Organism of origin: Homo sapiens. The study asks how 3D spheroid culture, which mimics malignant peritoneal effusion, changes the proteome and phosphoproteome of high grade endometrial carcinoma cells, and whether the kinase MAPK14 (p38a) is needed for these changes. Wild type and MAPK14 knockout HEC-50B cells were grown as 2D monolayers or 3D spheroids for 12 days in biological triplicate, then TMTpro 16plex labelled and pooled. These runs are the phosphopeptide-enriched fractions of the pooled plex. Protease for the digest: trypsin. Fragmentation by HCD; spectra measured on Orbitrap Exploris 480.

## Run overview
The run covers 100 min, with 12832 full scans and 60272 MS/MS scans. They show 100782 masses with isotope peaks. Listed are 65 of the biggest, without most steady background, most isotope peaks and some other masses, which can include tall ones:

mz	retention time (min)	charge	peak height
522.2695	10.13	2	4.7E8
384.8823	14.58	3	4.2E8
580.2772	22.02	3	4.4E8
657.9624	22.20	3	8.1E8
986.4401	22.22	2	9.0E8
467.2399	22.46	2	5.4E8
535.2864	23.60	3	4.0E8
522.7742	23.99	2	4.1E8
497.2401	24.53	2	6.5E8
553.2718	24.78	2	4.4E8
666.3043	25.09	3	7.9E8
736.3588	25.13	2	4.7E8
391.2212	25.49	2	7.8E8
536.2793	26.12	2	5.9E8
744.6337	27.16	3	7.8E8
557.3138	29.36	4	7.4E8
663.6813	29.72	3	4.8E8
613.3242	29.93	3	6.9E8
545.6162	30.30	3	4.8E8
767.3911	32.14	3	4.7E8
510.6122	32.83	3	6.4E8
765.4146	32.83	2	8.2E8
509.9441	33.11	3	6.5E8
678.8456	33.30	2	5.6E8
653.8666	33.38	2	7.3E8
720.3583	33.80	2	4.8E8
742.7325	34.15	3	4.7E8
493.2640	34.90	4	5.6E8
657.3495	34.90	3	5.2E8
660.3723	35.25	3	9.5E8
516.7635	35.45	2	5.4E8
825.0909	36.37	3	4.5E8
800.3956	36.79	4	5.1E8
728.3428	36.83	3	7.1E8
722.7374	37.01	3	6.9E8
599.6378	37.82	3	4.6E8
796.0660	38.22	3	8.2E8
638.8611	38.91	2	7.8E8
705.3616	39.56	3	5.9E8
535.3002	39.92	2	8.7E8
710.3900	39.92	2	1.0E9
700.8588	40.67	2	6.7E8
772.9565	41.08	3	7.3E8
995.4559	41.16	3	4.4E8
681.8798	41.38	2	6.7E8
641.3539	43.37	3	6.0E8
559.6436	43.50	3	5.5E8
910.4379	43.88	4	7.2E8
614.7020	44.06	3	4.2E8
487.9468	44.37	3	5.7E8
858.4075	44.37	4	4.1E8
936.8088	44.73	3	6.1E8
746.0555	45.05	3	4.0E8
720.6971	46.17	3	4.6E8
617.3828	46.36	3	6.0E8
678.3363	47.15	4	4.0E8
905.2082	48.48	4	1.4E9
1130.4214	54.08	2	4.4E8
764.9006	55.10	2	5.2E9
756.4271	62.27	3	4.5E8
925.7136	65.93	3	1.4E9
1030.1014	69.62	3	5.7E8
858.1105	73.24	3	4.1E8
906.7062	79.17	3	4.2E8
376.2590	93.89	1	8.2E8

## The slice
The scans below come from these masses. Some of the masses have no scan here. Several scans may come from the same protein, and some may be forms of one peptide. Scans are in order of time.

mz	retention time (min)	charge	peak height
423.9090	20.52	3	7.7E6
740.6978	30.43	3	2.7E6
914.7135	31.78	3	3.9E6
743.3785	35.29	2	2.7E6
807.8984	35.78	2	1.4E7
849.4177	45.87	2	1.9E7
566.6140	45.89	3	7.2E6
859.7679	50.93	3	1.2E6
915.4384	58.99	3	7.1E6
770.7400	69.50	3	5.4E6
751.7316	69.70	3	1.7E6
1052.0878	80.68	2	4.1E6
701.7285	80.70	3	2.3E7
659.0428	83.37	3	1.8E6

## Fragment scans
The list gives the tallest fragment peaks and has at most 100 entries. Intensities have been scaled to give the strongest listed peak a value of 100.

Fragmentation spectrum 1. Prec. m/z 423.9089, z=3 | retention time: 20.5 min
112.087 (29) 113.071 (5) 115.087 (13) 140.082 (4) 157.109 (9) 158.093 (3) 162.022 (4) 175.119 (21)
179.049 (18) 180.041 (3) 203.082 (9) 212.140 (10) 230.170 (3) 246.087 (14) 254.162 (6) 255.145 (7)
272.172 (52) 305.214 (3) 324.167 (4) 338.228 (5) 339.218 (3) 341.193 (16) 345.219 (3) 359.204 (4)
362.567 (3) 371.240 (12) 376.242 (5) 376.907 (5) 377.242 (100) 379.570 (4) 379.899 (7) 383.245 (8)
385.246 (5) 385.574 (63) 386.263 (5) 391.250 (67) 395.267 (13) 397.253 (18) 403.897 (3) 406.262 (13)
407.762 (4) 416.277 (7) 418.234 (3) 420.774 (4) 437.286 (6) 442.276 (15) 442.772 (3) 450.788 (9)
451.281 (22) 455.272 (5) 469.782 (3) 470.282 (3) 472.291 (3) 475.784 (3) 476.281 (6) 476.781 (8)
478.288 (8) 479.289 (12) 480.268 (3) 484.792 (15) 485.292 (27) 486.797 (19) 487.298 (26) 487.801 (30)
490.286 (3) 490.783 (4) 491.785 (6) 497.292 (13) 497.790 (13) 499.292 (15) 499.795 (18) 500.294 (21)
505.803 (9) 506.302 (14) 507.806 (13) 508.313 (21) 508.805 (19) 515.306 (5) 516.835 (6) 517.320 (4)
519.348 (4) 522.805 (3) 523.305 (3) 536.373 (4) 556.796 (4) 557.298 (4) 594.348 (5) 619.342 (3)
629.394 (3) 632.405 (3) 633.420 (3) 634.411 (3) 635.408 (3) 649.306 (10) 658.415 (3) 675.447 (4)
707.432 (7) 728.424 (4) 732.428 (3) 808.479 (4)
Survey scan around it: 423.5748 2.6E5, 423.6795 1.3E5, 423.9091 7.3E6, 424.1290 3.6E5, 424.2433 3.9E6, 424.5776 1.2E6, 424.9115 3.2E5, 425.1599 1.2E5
Candidate: [TMTpro]-TLRRS[Phospho]PR
Posterior probability: 0.99
Peak assignments:
  112.087 immonium R-NH3
  157.109 y1-H2O
  158.093 y1-NH3
  175.119 y1
  254.162 y2-H2O
  255.145 y2-NH3
  272.172 y2
  305.214 intact tag
  338.228 b3^2
  341.193 y3-H3PO4
  391.250 prec-H3PO4^3
  406.262 b1
  407.762 b4-NH3^2
  416.277 b4^2
  418.234 prec-NH3^3
  450.788 b5-H3PO4^2
  497.292 y4-H3PO4
  519.348 b2
  658.415 b3-NH3
  675.447 b3

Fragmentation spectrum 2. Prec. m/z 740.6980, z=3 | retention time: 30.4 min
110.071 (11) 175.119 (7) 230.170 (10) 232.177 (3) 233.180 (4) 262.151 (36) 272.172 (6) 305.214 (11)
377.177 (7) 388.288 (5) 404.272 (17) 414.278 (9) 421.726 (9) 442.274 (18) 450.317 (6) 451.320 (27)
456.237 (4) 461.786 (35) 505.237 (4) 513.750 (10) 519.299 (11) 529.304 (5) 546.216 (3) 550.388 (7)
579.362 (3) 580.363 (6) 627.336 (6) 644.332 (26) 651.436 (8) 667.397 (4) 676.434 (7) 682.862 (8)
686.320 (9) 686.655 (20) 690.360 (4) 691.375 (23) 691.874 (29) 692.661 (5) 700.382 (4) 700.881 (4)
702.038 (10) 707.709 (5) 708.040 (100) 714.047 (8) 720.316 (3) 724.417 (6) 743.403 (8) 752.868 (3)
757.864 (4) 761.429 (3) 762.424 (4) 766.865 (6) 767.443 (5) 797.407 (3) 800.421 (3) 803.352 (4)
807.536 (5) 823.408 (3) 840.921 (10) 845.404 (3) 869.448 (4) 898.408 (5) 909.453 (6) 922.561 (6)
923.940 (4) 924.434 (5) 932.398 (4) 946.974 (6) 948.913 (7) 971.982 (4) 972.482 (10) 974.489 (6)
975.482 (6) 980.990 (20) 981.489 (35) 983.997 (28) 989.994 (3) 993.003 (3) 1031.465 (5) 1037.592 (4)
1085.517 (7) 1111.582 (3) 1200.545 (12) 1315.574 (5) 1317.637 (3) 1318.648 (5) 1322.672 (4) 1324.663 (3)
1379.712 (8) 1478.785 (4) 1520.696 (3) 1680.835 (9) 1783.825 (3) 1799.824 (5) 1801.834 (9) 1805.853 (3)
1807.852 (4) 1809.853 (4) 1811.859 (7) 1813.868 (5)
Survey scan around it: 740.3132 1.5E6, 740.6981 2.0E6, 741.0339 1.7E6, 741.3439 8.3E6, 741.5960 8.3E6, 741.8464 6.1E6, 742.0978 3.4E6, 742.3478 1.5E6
Candidate: [TMTpro]-HSDVGS[Phospho]TDDDRTVK[TMTpro]
Posterior probability: 0.95
Peak assignments:
  110.071 immonium H
  305.214 intact tag
  404.272 y4^2
  414.278 a1
  442.274 b1
  451.320 y1
  461.786 y5^2
  519.299 y6^2
  529.304 b2
  550.388 y2
  627.336 y8^2
  644.332 b3
  651.436 y3
  690.360 y10-H3PO4^2
  708.040 prec-H3PO4^3
  743.403 b4
  797.407 y12-H3PO4^2
  800.421 b5
  807.536 y4
  840.921 y13-H3PO4^2
  869.448 b6-H3PO4
  922.561 y5
  1037.592 y6
  1085.517 b8-H3PO4
  1200.545 b9-H3PO4
  1315.574 b10-H3PO4
  1379.712 y10-H3PO4
  1478.785 y11-H3PO4
  1680.835 y13-H3PO4

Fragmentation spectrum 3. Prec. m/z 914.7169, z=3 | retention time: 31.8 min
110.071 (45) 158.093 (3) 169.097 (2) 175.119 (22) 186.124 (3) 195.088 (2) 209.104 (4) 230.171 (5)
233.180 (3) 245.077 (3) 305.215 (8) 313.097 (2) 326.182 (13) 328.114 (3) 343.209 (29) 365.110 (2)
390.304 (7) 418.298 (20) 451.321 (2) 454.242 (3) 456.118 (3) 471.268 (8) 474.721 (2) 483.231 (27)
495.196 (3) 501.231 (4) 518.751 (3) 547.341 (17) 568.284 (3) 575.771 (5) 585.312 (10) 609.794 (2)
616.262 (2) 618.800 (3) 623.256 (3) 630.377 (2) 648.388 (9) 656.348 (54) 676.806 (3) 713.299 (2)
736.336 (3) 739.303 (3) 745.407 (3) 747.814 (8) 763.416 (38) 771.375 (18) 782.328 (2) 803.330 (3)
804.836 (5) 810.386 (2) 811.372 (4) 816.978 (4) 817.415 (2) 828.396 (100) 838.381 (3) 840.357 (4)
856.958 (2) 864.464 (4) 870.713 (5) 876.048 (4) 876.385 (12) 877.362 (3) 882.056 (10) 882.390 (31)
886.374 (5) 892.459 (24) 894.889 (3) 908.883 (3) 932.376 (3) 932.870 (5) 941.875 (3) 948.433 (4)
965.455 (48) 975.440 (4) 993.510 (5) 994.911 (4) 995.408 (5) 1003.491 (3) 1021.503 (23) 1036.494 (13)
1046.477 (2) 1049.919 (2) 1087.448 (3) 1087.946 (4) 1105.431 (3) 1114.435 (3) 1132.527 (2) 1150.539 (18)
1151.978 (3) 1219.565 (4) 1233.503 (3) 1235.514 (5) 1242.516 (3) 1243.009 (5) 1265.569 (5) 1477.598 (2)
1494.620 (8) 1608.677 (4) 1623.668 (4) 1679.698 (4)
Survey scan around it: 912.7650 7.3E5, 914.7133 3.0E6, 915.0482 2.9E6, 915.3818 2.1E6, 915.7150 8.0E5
Candidate: [TMTpro]-IETDEEES[Phospho]C[Carbamidomethyl]DNAHGDANQPAR
Posterior probability: 0.99
Peak assignments:
  110.071 immonium H
  158.093 y1-NH3
  169.097 internal-PA
  175.119 y1
  195.088 internal-HG
  209.104 internal-AH
  245.077 internal-DE
  305.215 intact tag
  326.182 y3-NH3
  343.209 y3
  390.304 a1
  418.298 b1
  454.242 y4-NH3
  471.268 y4
  474.721 y9-NH3^2
  483.231 y9^2
  518.751 y10^2
  547.341 b2
  568.284 y5-NH3
  575.771 y11^2
  585.312 y5
  630.377 b3-H2O
  648.388 b3
  656.348 y6
  713.299 y13^2
  745.407 b4-H2O
  747.814 y14-H3PO4^2
  763.416 b4
  771.375 y7
  810.386 y8-H2O
  811.372 y8-NH3
  828.396 y8
  864.464 a5
  882.056 prec-H3PO4^3
  892.459 b5
  908.883 b13-H3PO4^2
  948.433 y9-NH3
  965.455 y9
  993.510 a6
  994.911 b15-H3PO4^2
  995.408 b15-H3PO4^2 iso1
  1003.491 b6-H2O
  1021.503 b6
  1036.494 y10
  1087.448 b17-H3PO4^2
  1087.946 b17-H3PO4^2 iso1
  1132.527 b7-H2O
  1150.539 b7
  1219.565 b8-H3PO4
  1235.514 b20-H3PO4^2
  1265.569 y12
  1494.620 b10-H3PO4
  1608.677 b11-H3PO4
  1623.668 y15-H3PO4
  1679.698 b12-H3PO4

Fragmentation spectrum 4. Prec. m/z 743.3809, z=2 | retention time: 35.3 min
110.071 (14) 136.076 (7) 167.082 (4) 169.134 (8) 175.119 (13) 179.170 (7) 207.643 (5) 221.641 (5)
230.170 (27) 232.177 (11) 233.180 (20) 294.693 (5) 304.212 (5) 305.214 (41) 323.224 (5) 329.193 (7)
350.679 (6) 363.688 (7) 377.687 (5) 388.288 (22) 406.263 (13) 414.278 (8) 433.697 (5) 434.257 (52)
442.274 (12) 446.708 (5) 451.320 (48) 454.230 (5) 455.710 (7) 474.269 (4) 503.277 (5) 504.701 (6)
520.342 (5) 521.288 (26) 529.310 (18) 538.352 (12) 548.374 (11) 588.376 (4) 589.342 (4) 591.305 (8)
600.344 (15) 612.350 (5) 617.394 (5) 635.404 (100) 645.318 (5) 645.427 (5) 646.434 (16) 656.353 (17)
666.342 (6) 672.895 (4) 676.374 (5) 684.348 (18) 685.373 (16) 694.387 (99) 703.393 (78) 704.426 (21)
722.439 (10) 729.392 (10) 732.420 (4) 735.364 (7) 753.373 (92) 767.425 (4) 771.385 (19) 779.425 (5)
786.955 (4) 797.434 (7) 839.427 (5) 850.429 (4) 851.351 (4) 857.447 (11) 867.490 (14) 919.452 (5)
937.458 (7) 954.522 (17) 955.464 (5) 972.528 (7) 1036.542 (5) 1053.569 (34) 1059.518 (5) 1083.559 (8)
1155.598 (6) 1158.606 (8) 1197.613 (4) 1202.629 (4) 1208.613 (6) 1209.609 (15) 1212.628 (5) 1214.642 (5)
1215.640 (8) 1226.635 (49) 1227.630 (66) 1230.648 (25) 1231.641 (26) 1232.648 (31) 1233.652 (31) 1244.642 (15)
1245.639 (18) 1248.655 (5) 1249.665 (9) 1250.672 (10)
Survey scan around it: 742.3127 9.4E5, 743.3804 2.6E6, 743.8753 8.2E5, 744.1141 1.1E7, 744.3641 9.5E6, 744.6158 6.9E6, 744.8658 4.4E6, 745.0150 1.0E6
Candidate: [TMTpro]-ESYS[Phospho]PSK[TMTpro]
Posterior probability: 0.99
Peak assignments:
  136.076 immonium Y
  305.214 intact tag
  406.263 a1
  434.257 b1
  451.320 y1
  503.277 b2-H2O
  520.342 y2-H2O
  521.288 b2
  538.352 y2
  617.394 y3-H2O
  635.404 y3
  656.353 a3
  666.342 b3-H2O
  684.348 b3
  694.387 prec-H3PO4^2
  704.426 y4-H3PO4
  753.373 b4-H3PO4
  850.429 b5-H3PO4
  851.351 b4
  867.490 y5-H3PO4
  937.458 b6-H3PO4
  954.522 y6-H3PO4

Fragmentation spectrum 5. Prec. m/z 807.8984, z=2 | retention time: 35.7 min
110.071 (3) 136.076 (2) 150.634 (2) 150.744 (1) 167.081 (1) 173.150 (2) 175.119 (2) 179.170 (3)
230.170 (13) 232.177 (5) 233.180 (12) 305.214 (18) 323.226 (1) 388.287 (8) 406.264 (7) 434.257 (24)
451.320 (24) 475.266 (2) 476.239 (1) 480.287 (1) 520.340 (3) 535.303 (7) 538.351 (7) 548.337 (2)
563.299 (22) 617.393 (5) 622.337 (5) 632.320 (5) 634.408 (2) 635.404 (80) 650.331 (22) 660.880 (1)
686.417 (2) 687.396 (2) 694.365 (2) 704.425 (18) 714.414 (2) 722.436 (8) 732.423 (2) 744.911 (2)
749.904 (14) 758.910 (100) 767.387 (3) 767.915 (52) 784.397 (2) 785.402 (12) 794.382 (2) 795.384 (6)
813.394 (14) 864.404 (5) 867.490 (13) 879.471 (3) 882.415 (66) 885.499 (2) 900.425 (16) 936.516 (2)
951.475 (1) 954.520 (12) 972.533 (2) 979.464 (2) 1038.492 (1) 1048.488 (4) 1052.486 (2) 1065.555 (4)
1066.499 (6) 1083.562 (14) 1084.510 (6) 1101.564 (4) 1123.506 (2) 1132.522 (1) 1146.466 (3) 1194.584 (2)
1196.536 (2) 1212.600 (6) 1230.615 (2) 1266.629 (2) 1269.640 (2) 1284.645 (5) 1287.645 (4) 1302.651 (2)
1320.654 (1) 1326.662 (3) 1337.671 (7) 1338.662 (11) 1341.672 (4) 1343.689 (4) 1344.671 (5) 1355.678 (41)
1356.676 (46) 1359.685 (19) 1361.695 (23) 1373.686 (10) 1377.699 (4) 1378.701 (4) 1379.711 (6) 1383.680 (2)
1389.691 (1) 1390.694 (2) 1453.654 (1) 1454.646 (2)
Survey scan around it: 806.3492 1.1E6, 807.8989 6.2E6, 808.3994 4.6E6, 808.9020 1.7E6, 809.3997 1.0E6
Against scan 4, this peptide measures about 129.04 Da heavier. The peaks in common include that scan's b1, y1, y2 and y3. Shifted by that mass: that scan's b2 to 650.331 (b3 here), b3 to 813.394 (b4 here).
Candidate: [TMTpro]-EESYS[Phospho]PSK[TMTpro]
Posterior probability: 0.99
Peak assignments:
  136.076 immonium Y
  305.214 intact tag
  406.264 a1
  434.257 b1
  451.320 y1
  520.340 y2-H2O
  535.303 a2
  538.351 y2
  563.299 b2
  617.393 y3-H2O
  622.337 a3
  632.320 b3-H2O
  635.404 y3
  650.331 b3
  704.425 y4-H3PO4
  758.910 prec-H3PO4^2
  784.397 y4-H2O
  785.402 a4
  795.384 b4-H2O
  813.394 b4
  867.490 y5-H3PO4
  882.415 b5-H3PO4
  954.520 y6-H3PO4
  979.464 b6-H3PO4
  1066.499 b7-H3PO4
  1083.562 y7-H3PO4
  1146.466 b7-H2O

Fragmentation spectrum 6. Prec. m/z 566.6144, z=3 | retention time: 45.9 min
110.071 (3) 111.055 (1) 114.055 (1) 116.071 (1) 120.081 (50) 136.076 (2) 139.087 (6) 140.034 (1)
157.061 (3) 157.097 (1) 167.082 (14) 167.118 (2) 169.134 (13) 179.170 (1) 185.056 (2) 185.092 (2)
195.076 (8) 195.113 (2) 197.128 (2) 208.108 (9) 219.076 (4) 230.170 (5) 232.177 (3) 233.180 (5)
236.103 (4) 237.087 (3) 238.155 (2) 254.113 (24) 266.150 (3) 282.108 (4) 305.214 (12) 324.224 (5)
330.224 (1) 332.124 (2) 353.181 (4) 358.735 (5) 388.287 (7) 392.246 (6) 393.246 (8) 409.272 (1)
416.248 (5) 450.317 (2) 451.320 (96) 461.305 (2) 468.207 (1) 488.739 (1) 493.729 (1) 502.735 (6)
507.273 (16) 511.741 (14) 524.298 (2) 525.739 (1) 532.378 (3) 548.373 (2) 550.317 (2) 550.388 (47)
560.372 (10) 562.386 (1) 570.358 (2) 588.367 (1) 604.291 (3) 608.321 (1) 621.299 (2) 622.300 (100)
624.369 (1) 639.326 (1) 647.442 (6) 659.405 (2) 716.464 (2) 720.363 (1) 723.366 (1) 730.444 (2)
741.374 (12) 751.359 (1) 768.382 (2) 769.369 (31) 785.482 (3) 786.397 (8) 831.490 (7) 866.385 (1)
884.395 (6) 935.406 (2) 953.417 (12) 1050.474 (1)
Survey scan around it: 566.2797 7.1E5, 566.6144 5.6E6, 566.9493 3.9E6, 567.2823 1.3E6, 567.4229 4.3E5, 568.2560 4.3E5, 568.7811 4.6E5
Candidate: [TMTpro]-SDDFDS[Phospho]PVK[TMTpro]
Posterior probability: 0.99
Peak assignments:
  120.081 immonium F
  169.134 internal-PV-CO
  197.128 internal-PV
  305.214 intact tag
  324.224 y3^2
  358.735 y4-H3PO4^2
  392.246 b1
  416.248 y5-H3PO4^2
  451.320 y1
  507.273 b2
  532.378 y2-H2O
  550.388 y2
  604.291 b3-H2O
  622.300 b3
  647.442 y3
  716.464 y4-H3PO4
  741.374 a4
  751.359 b4-H2O
  769.369 b4
  831.490 y5-H3PO4
  866.385 b5-H2O
  884.395 b5
  953.417 b6-H3PO4
  1050.474 b7-H3PO4

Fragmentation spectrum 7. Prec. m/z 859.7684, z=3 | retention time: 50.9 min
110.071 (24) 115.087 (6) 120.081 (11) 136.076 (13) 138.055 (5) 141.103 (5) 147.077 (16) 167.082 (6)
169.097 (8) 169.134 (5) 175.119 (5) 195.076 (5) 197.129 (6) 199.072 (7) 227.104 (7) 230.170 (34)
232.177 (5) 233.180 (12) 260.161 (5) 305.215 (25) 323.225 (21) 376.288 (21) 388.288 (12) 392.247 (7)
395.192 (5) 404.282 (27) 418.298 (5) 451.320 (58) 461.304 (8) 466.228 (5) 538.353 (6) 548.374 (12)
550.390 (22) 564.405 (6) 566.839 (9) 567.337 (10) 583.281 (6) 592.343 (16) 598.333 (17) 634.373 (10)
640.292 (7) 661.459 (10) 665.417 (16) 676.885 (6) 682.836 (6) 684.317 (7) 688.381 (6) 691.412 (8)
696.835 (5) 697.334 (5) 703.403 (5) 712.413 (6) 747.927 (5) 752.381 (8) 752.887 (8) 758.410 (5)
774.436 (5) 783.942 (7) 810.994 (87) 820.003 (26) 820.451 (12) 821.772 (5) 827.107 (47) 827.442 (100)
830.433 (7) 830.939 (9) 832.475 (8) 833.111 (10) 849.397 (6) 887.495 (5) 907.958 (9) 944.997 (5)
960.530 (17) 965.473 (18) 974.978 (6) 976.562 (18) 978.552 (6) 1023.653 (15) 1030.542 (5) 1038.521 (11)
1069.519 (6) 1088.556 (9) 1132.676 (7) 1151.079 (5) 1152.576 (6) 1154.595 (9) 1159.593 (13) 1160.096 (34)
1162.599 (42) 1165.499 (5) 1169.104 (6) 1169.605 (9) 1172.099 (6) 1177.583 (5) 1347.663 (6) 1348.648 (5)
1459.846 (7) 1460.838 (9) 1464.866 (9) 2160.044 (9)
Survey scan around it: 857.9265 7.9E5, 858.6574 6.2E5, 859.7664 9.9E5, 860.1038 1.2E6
Candidate: [TMTpro]-VGMVET[Phospho]NSQDRPVDDVK[TMTpro]
Posterior probability: 0.50
Runners-up: [TMTpro]-VGMVETNS[Phospho]QDRPVDDVK[TMTpro] 0.45
Peak assignments, taking the likeliest candidate:
  305.215 intact tag
  376.288 a1
  404.282 b1
  451.320 y1
  461.304 b2
  550.390 y2
  566.839 y7^2
  567.337 y7^2 iso1
  592.343 b3
  665.417 y3
  688.381 y9^2
  691.412 b4
  752.381 b11-H3PO4^2
  752.887 b11-H3PO4^2 iso1
  820.451 b5
  827.107 prec-H3PO4^3
  827.442 prec-H3PO4^3 iso1
  830.433 y12-H3PO4^2
  830.939 y12-H3PO4^2 iso1
  907.958 b14-H3PO4^2
  965.473 b15-H3PO4^2
  976.562 y6
  1038.521 y16-H3PO4^2
  1132.676 y7
  1347.663 b10-H3PO4

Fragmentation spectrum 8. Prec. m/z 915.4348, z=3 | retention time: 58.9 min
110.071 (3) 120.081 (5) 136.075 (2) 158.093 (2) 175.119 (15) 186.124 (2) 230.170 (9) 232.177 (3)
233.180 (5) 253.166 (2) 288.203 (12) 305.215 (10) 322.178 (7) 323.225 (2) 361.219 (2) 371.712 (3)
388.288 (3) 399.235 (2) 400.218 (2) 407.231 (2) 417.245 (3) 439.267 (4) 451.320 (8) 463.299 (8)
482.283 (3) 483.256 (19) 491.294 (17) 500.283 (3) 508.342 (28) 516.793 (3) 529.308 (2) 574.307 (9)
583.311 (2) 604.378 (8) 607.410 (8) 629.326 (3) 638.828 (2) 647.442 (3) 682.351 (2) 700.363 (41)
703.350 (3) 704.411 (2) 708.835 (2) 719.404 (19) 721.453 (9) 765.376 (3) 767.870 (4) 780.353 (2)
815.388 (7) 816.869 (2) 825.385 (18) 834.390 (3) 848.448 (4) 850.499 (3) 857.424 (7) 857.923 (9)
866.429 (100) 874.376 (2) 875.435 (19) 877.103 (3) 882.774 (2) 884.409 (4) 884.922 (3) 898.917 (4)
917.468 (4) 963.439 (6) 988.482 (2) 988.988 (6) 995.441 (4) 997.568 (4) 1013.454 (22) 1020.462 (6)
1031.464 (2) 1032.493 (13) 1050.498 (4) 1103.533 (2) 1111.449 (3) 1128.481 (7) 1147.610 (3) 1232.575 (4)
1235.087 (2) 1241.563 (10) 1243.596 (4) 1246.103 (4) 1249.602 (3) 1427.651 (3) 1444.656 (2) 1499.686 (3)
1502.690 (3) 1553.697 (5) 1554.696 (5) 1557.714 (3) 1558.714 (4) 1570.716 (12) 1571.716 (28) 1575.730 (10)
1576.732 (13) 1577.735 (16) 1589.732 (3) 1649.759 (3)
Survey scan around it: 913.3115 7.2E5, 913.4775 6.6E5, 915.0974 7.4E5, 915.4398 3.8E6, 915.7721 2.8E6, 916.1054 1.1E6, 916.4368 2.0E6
Candidate: [TMTpro]-PYRIES[Phospho]DEEEDFENVGK[TMTpro]
Posterior probability: 0.99
Peak assignments:
  120.081 immonium F
  136.075 immonium Y
  305.215 intact tag
  361.219 b3^2
  451.320 y1
  482.283 b5^2
  508.342 y2
  516.793 b6-H3PO4^2
  574.307 b7-H3PO4^2
  607.410 y3
  638.828 b8-H3PO4^2
  703.350 b9-H3PO4^2
  704.411 b3-NH3
  721.453 y4
  767.870 b10-H3PO4^2
  825.385 b11-H3PO4^2
  850.499 y5
  874.376 b11^2
  882.774 prec-H3PO4^3
  898.917 b12-H3PO4^2
  963.439 b13-H3PO4^2
  997.568 y6
  1020.462 b14-H3PO4^2
  1147.610 b7-H3PO4
  1649.759 b11-H3PO4

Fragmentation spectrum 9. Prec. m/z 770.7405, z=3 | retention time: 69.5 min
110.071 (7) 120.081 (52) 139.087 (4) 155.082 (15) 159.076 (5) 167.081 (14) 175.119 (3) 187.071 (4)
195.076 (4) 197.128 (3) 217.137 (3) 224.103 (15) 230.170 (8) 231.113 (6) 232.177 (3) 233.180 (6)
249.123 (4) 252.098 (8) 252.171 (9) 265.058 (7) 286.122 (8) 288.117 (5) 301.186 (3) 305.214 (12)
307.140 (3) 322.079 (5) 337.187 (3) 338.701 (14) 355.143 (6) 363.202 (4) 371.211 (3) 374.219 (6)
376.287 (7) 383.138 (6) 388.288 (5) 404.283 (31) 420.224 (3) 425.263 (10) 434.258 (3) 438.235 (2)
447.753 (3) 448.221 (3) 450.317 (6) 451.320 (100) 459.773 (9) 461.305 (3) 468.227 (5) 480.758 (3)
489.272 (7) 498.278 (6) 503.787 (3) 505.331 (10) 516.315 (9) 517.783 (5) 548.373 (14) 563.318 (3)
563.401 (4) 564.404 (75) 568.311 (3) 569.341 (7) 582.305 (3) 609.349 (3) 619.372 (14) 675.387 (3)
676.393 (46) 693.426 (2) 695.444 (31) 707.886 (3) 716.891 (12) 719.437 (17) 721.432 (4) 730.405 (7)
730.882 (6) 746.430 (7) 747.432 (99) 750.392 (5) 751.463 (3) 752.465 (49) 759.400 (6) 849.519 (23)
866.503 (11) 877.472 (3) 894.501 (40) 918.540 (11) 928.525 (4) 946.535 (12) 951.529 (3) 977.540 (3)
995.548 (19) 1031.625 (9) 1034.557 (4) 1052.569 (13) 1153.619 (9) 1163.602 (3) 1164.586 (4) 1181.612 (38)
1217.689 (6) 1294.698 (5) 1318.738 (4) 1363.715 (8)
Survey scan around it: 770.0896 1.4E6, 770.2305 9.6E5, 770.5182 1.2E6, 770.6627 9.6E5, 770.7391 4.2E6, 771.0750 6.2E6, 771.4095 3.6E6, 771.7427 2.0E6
Candidate: [TMTpro]-VTNGAFTGEIS[Phospho]PGMIK[TMTpro]
Posterior probability: 0.99
Peak assignments:
  120.081 immonium F
  155.082 internal-PG
  159.076 internal-TG
  187.071 internal-GE
  231.113 internal-FT-H2O
  249.123 internal-FT
  265.058 internal-S[Phospho]P
  286.122 internal-PGM
  288.117 internal-TGE
  305.214 intact tag
  322.079 internal-S[Phospho]PG
  376.287 a1
  404.283 b1
  425.263 y5^2
  451.320 y1
  459.773 y6-H3PO4^2
  505.331 b2
  516.315 y7-H3PO4^2
  564.404 y2
  609.349 y9-H3PO4^2
  619.372 b3
  676.393 b4
  695.444 y3
  719.437 a5
  730.405 b5-NH3
  747.432 b5
  752.465 y4
  849.519 y5
  866.503 a6
  877.472 b6-NH3
  894.501 b6
  918.540 y6-H3PO4
  977.540 b7-H2O
  995.548 b7
  1031.625 y7-H3PO4
  1034.557 b8-H2O
  1052.569 b8
  1153.619 a9
  1163.602 b9-H2O
  1164.586 b9-NH3
  1181.612 b9
  1217.689 y9-H3PO4
  1294.698 b10
  1318.738 y10-H3PO4
  1363.715 b11-H3PO4

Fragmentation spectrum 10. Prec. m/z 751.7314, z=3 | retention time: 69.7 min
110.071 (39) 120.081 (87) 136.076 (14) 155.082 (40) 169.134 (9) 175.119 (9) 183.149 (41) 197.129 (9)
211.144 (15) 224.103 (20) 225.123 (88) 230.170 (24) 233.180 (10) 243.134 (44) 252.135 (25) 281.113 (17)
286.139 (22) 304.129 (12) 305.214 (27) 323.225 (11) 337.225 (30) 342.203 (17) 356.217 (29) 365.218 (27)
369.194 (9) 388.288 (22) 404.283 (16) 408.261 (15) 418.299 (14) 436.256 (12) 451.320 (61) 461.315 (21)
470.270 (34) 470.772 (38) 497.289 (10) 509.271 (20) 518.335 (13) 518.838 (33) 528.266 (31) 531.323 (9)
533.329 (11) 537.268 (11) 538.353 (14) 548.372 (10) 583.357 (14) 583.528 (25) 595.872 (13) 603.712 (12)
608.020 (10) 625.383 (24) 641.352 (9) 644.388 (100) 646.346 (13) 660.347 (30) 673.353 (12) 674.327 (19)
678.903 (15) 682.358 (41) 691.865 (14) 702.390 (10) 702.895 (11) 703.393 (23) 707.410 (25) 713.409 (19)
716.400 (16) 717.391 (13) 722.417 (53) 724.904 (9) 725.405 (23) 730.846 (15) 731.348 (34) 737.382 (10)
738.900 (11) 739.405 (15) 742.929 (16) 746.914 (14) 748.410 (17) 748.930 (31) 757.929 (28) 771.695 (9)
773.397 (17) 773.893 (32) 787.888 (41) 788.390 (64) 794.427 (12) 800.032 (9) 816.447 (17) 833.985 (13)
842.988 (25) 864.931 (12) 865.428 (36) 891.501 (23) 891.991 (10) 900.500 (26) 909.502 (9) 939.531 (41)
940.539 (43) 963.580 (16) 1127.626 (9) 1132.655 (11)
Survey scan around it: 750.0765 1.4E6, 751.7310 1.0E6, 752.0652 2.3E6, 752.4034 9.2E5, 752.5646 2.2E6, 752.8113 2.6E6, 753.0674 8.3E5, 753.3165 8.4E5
Candidate: [Acetyl]-SLLDGLASS[Phospho]PRAPLQSSK[TMTpro]
Posterior probability: 0.95
Peak assignments:
  225.123 b2-H2O
  243.134 b2
  286.139 internal-LDG
  305.214 intact tag
  342.203 internal-LLD
  356.217 b3
  451.320 y1
  528.266 b5
  538.353 y2
  625.383 y3
  641.352 b6
  644.388 y9^2
  678.903 y10-H3PO4^2
  722.417 y11-H3PO4^2
  757.929 y12-H3PO4^2
  842.988 y14-H3PO4^2
  900.500 y15-H3PO4^2
  963.580 y6

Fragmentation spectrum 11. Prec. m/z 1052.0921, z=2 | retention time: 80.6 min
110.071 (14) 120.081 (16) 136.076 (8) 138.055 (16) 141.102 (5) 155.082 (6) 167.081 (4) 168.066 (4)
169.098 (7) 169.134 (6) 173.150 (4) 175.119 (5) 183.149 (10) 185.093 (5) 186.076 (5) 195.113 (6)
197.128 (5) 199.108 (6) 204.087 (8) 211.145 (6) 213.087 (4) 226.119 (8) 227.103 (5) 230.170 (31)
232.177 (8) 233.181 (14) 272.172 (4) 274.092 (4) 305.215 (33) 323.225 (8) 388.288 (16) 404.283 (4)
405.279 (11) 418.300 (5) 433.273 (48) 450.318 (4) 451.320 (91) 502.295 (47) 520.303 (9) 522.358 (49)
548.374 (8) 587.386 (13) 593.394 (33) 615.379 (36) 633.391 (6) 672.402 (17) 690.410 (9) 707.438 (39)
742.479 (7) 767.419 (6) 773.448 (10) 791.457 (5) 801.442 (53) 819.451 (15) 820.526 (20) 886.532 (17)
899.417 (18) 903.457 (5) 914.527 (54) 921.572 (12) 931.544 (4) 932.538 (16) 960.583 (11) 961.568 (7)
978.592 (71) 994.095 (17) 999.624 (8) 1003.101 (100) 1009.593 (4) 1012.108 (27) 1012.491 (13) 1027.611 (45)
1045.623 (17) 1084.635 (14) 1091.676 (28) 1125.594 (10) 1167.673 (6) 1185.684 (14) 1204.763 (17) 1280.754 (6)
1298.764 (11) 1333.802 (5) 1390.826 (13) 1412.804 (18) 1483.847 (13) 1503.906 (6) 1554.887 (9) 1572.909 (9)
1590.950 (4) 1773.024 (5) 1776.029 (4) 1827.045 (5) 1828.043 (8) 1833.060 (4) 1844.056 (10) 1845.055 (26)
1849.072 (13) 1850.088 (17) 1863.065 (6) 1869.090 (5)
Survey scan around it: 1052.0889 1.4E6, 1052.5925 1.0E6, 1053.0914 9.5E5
Candidate: [TMTpro]-QS[Phospho]LGELIGTLNAAK[TMTpro]
Posterior probability: 0.99
Peak assignments:
  305.215 intact tag
  405.279 a1
  433.273 b1
  451.320 y1
  502.295 b2-H3PO4
  522.358 y2
  593.394 y3
  615.379 b3-H3PO4
  672.402 b4-H3PO4
  690.410 y4-NH3
  707.438 y4
  801.442 b5-H3PO4
  820.526 y5
  899.417 b5
  914.527 b6-H3PO4
  921.572 y6
  960.583 y7-H2O
  961.568 y7-NH3
  978.592 y7
  1003.101 prec-H3PO4^2
  1027.611 b7-H3PO4
  1084.635 b8-H3PO4
  1091.676 y8
  1125.594 b7
  1185.684 b9-H3PO4
  1204.763 y9
  1298.764 b10-H3PO4
  1333.802 y10
  1390.826 y11
  1412.804 b11-H3PO4
  1483.847 b12-H3PO4
  1503.906 y12
  1554.887 b13-H3PO4

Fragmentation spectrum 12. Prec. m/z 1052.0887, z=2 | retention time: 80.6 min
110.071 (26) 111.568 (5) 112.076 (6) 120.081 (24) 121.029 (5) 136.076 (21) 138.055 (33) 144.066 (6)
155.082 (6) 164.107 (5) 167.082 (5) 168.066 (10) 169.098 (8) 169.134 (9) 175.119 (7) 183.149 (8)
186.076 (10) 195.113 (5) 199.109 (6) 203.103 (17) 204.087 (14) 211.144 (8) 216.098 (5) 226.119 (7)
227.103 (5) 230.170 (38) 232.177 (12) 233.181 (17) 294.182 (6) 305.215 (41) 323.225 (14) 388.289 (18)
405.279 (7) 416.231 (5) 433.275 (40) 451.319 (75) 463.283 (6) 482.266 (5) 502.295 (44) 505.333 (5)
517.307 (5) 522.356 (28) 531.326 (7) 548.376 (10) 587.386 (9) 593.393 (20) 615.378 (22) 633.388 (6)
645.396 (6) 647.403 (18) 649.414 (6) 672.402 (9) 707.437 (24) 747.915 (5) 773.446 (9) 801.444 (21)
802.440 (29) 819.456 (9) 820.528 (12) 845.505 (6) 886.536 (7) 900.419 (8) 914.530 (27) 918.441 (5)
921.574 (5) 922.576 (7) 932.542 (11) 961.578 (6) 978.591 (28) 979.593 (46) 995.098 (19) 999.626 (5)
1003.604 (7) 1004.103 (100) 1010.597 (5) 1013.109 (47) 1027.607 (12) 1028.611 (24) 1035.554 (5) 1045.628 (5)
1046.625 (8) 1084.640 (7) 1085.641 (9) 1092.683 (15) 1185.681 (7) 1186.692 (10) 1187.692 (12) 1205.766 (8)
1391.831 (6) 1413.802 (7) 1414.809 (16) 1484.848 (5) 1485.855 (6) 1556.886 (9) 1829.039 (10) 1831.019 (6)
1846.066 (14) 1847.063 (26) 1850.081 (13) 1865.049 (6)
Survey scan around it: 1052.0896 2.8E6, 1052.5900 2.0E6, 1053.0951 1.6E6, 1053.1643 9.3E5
The same precursor as scan 11 and at about the same time. Recurring here: scan 11's b1, y1, y2, y3, y4, y5, y6 and y7.
Candidate: [TMTpro]-QS[Phospho]LGELIGTLNAAK[TMTpro]
Posterior probability: 0.99
Peak assignments:
  305.215 intact tag
  405.279 a1
  433.275 b1
  451.319 y1
  502.295 b2-H3PO4
  505.333 y2-NH3
  522.356 y2
  593.393 y3
  615.378 b3-H3PO4
  672.402 b4-H3PO4
  707.437 y4
  801.444 b5-H3PO4
  820.528 y5
  914.530 b6-H3PO4
  921.574 y6
  961.578 y7-NH3
  978.591 y7
  1027.607 b7-H3PO4
  1084.640 b8-H3PO4
  1085.641 b8-H3PO4 iso1
  1185.681 b9-H3PO4
  1186.692 b9-H3PO4 iso1
  1187.692 b9-H3PO4 iso2

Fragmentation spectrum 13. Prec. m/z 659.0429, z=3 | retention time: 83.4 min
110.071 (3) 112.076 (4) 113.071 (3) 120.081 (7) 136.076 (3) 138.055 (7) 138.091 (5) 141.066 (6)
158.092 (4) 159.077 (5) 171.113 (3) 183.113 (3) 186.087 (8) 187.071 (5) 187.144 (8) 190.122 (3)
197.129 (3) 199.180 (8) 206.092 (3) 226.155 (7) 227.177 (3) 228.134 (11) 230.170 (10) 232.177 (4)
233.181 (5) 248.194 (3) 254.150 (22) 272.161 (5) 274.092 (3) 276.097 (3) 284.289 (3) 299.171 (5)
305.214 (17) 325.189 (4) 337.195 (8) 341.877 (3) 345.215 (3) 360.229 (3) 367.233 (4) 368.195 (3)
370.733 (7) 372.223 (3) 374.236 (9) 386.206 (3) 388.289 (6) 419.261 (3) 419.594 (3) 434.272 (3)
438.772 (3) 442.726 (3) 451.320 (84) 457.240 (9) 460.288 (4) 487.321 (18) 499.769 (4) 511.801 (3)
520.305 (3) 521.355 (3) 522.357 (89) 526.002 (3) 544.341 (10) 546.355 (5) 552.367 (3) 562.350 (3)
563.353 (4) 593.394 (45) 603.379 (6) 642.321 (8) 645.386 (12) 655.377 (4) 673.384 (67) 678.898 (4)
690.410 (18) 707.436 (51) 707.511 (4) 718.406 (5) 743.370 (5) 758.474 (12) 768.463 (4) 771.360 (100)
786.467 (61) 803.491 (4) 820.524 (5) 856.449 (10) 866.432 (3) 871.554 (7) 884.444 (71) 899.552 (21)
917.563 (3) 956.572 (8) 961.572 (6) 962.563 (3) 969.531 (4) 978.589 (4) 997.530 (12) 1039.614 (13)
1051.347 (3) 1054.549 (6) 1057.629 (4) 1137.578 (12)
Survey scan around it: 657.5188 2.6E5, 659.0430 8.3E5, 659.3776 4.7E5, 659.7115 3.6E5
Compared with scan 12, this peptide measures about 128.06 Da lighter. Shared peaks include scan 12's y1, y2, y3, y4, y5 and y7.
Candidate: [TMTpro]-S[Phospho]LGELIGTLNAAK[TMTpro]
Posterior probability: 0.99
Peak assignments:
  141.066 internal-GT-H2O
  158.092 internal-NA-CO
  159.077 internal-GT
  171.113 internal-LG
  186.087 internal-NA
  187.071 internal-GE
  199.180 internal-LI-CO
  227.177 internal-LI
  228.134 internal-LN
  254.150 internal-IGT-H2O
  272.161 internal-IGT
  299.171 internal-LNA
  305.214 intact tag
  386.206 internal-GTLN
  451.320 y1
  487.321 b2-H3PO4
  522.357 y2
  544.341 b3-H3PO4
  593.394 y3
  642.321 b3
  673.384 b4-H3PO4
  690.410 y4-NH3
  707.436 y4
  743.370 a4
  771.360 b4
  786.467 b5-H3PO4
  803.491 y5-NH3
  820.524 y5
  856.449 a5
  866.432 b5-H2O
  884.444 b5
  899.552 b6-H3PO4
  956.572 b7-H3PO4
  969.531 a6
  978.589 y7
  997.530 b6
  1054.549 b7
  1057.629 b8-H3PO4
  1137.578 b8-H2O

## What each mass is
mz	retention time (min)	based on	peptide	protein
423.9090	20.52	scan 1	[TMTpro]-TLRRS[Phospho]PR	RSF1
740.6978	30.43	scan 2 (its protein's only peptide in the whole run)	[TMTpro]-HSDVGS[Phospho]TDDDRTVK[TMTpro]	ROR2 (rests on one peptide)
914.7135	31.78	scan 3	[TMTpro]-IETDEEES[Phospho]C[Carbamidomethyl]DNAHGDANQPAR	RSF1
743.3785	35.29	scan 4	[TMTpro]-ESYS[Phospho]PSK[TMTpro]	RSF1
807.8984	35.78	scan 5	[TMTpro]-EESYS[Phospho]PSK[TMTpro]	RSF1
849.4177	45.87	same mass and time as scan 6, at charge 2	[TMTpro]-SDDFDS[Phospho]PVK[TMTpro]	RSF1
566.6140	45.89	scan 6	[TMTpro]-SDDFDS[Phospho]PVK[TMTpro]	RSF1
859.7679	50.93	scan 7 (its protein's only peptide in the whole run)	[TMTpro]-VGMVET[Phospho]NSQDRPVDDVK[TMTpro] (site uncertain)	PPIL1 (rests on one peptide)
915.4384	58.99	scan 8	[TMTpro]-PYRIES[Phospho]DEEEDFENVGK[TMTpro]	RSF1
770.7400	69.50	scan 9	[TMTpro]-VTNGAFTGEIS[Phospho]PGMIK[TMTpro]	TPI1
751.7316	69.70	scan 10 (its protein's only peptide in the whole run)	[Acetyl]-SLLDGLASS[Phospho]PRAPLQSSK[TMTpro]	TBRG1 (rests on one peptide)
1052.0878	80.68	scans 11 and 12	[TMTpro]-QS[Phospho]LGELIGTLNAAK[TMTpro]	TPI1
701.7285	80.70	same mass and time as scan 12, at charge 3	[TMTpro]-QS[Phospho]LGELIGTLNAAK[TMTpro]	TPI1
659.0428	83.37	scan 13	[TMTpro]-S[Phospho]LGELIGTLNAAK[TMTpro]	TPI1

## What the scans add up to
- Scans 1, 3, 4, 5, 6 and 8: 6 peptides of Remodeling and spacing factor 1 (RSF1, Q96T23). These scans cover residues 392-400, 469-476, 774-780, 1303-1323 and 1340-1356 of its 1441 residues.
- Scans 9, 11, 12 and 13: 3 peptides of Triosephosphate isomerase (TPI1, P60174). These scans cover residues 20-33 and 70-85 of its 249 residues.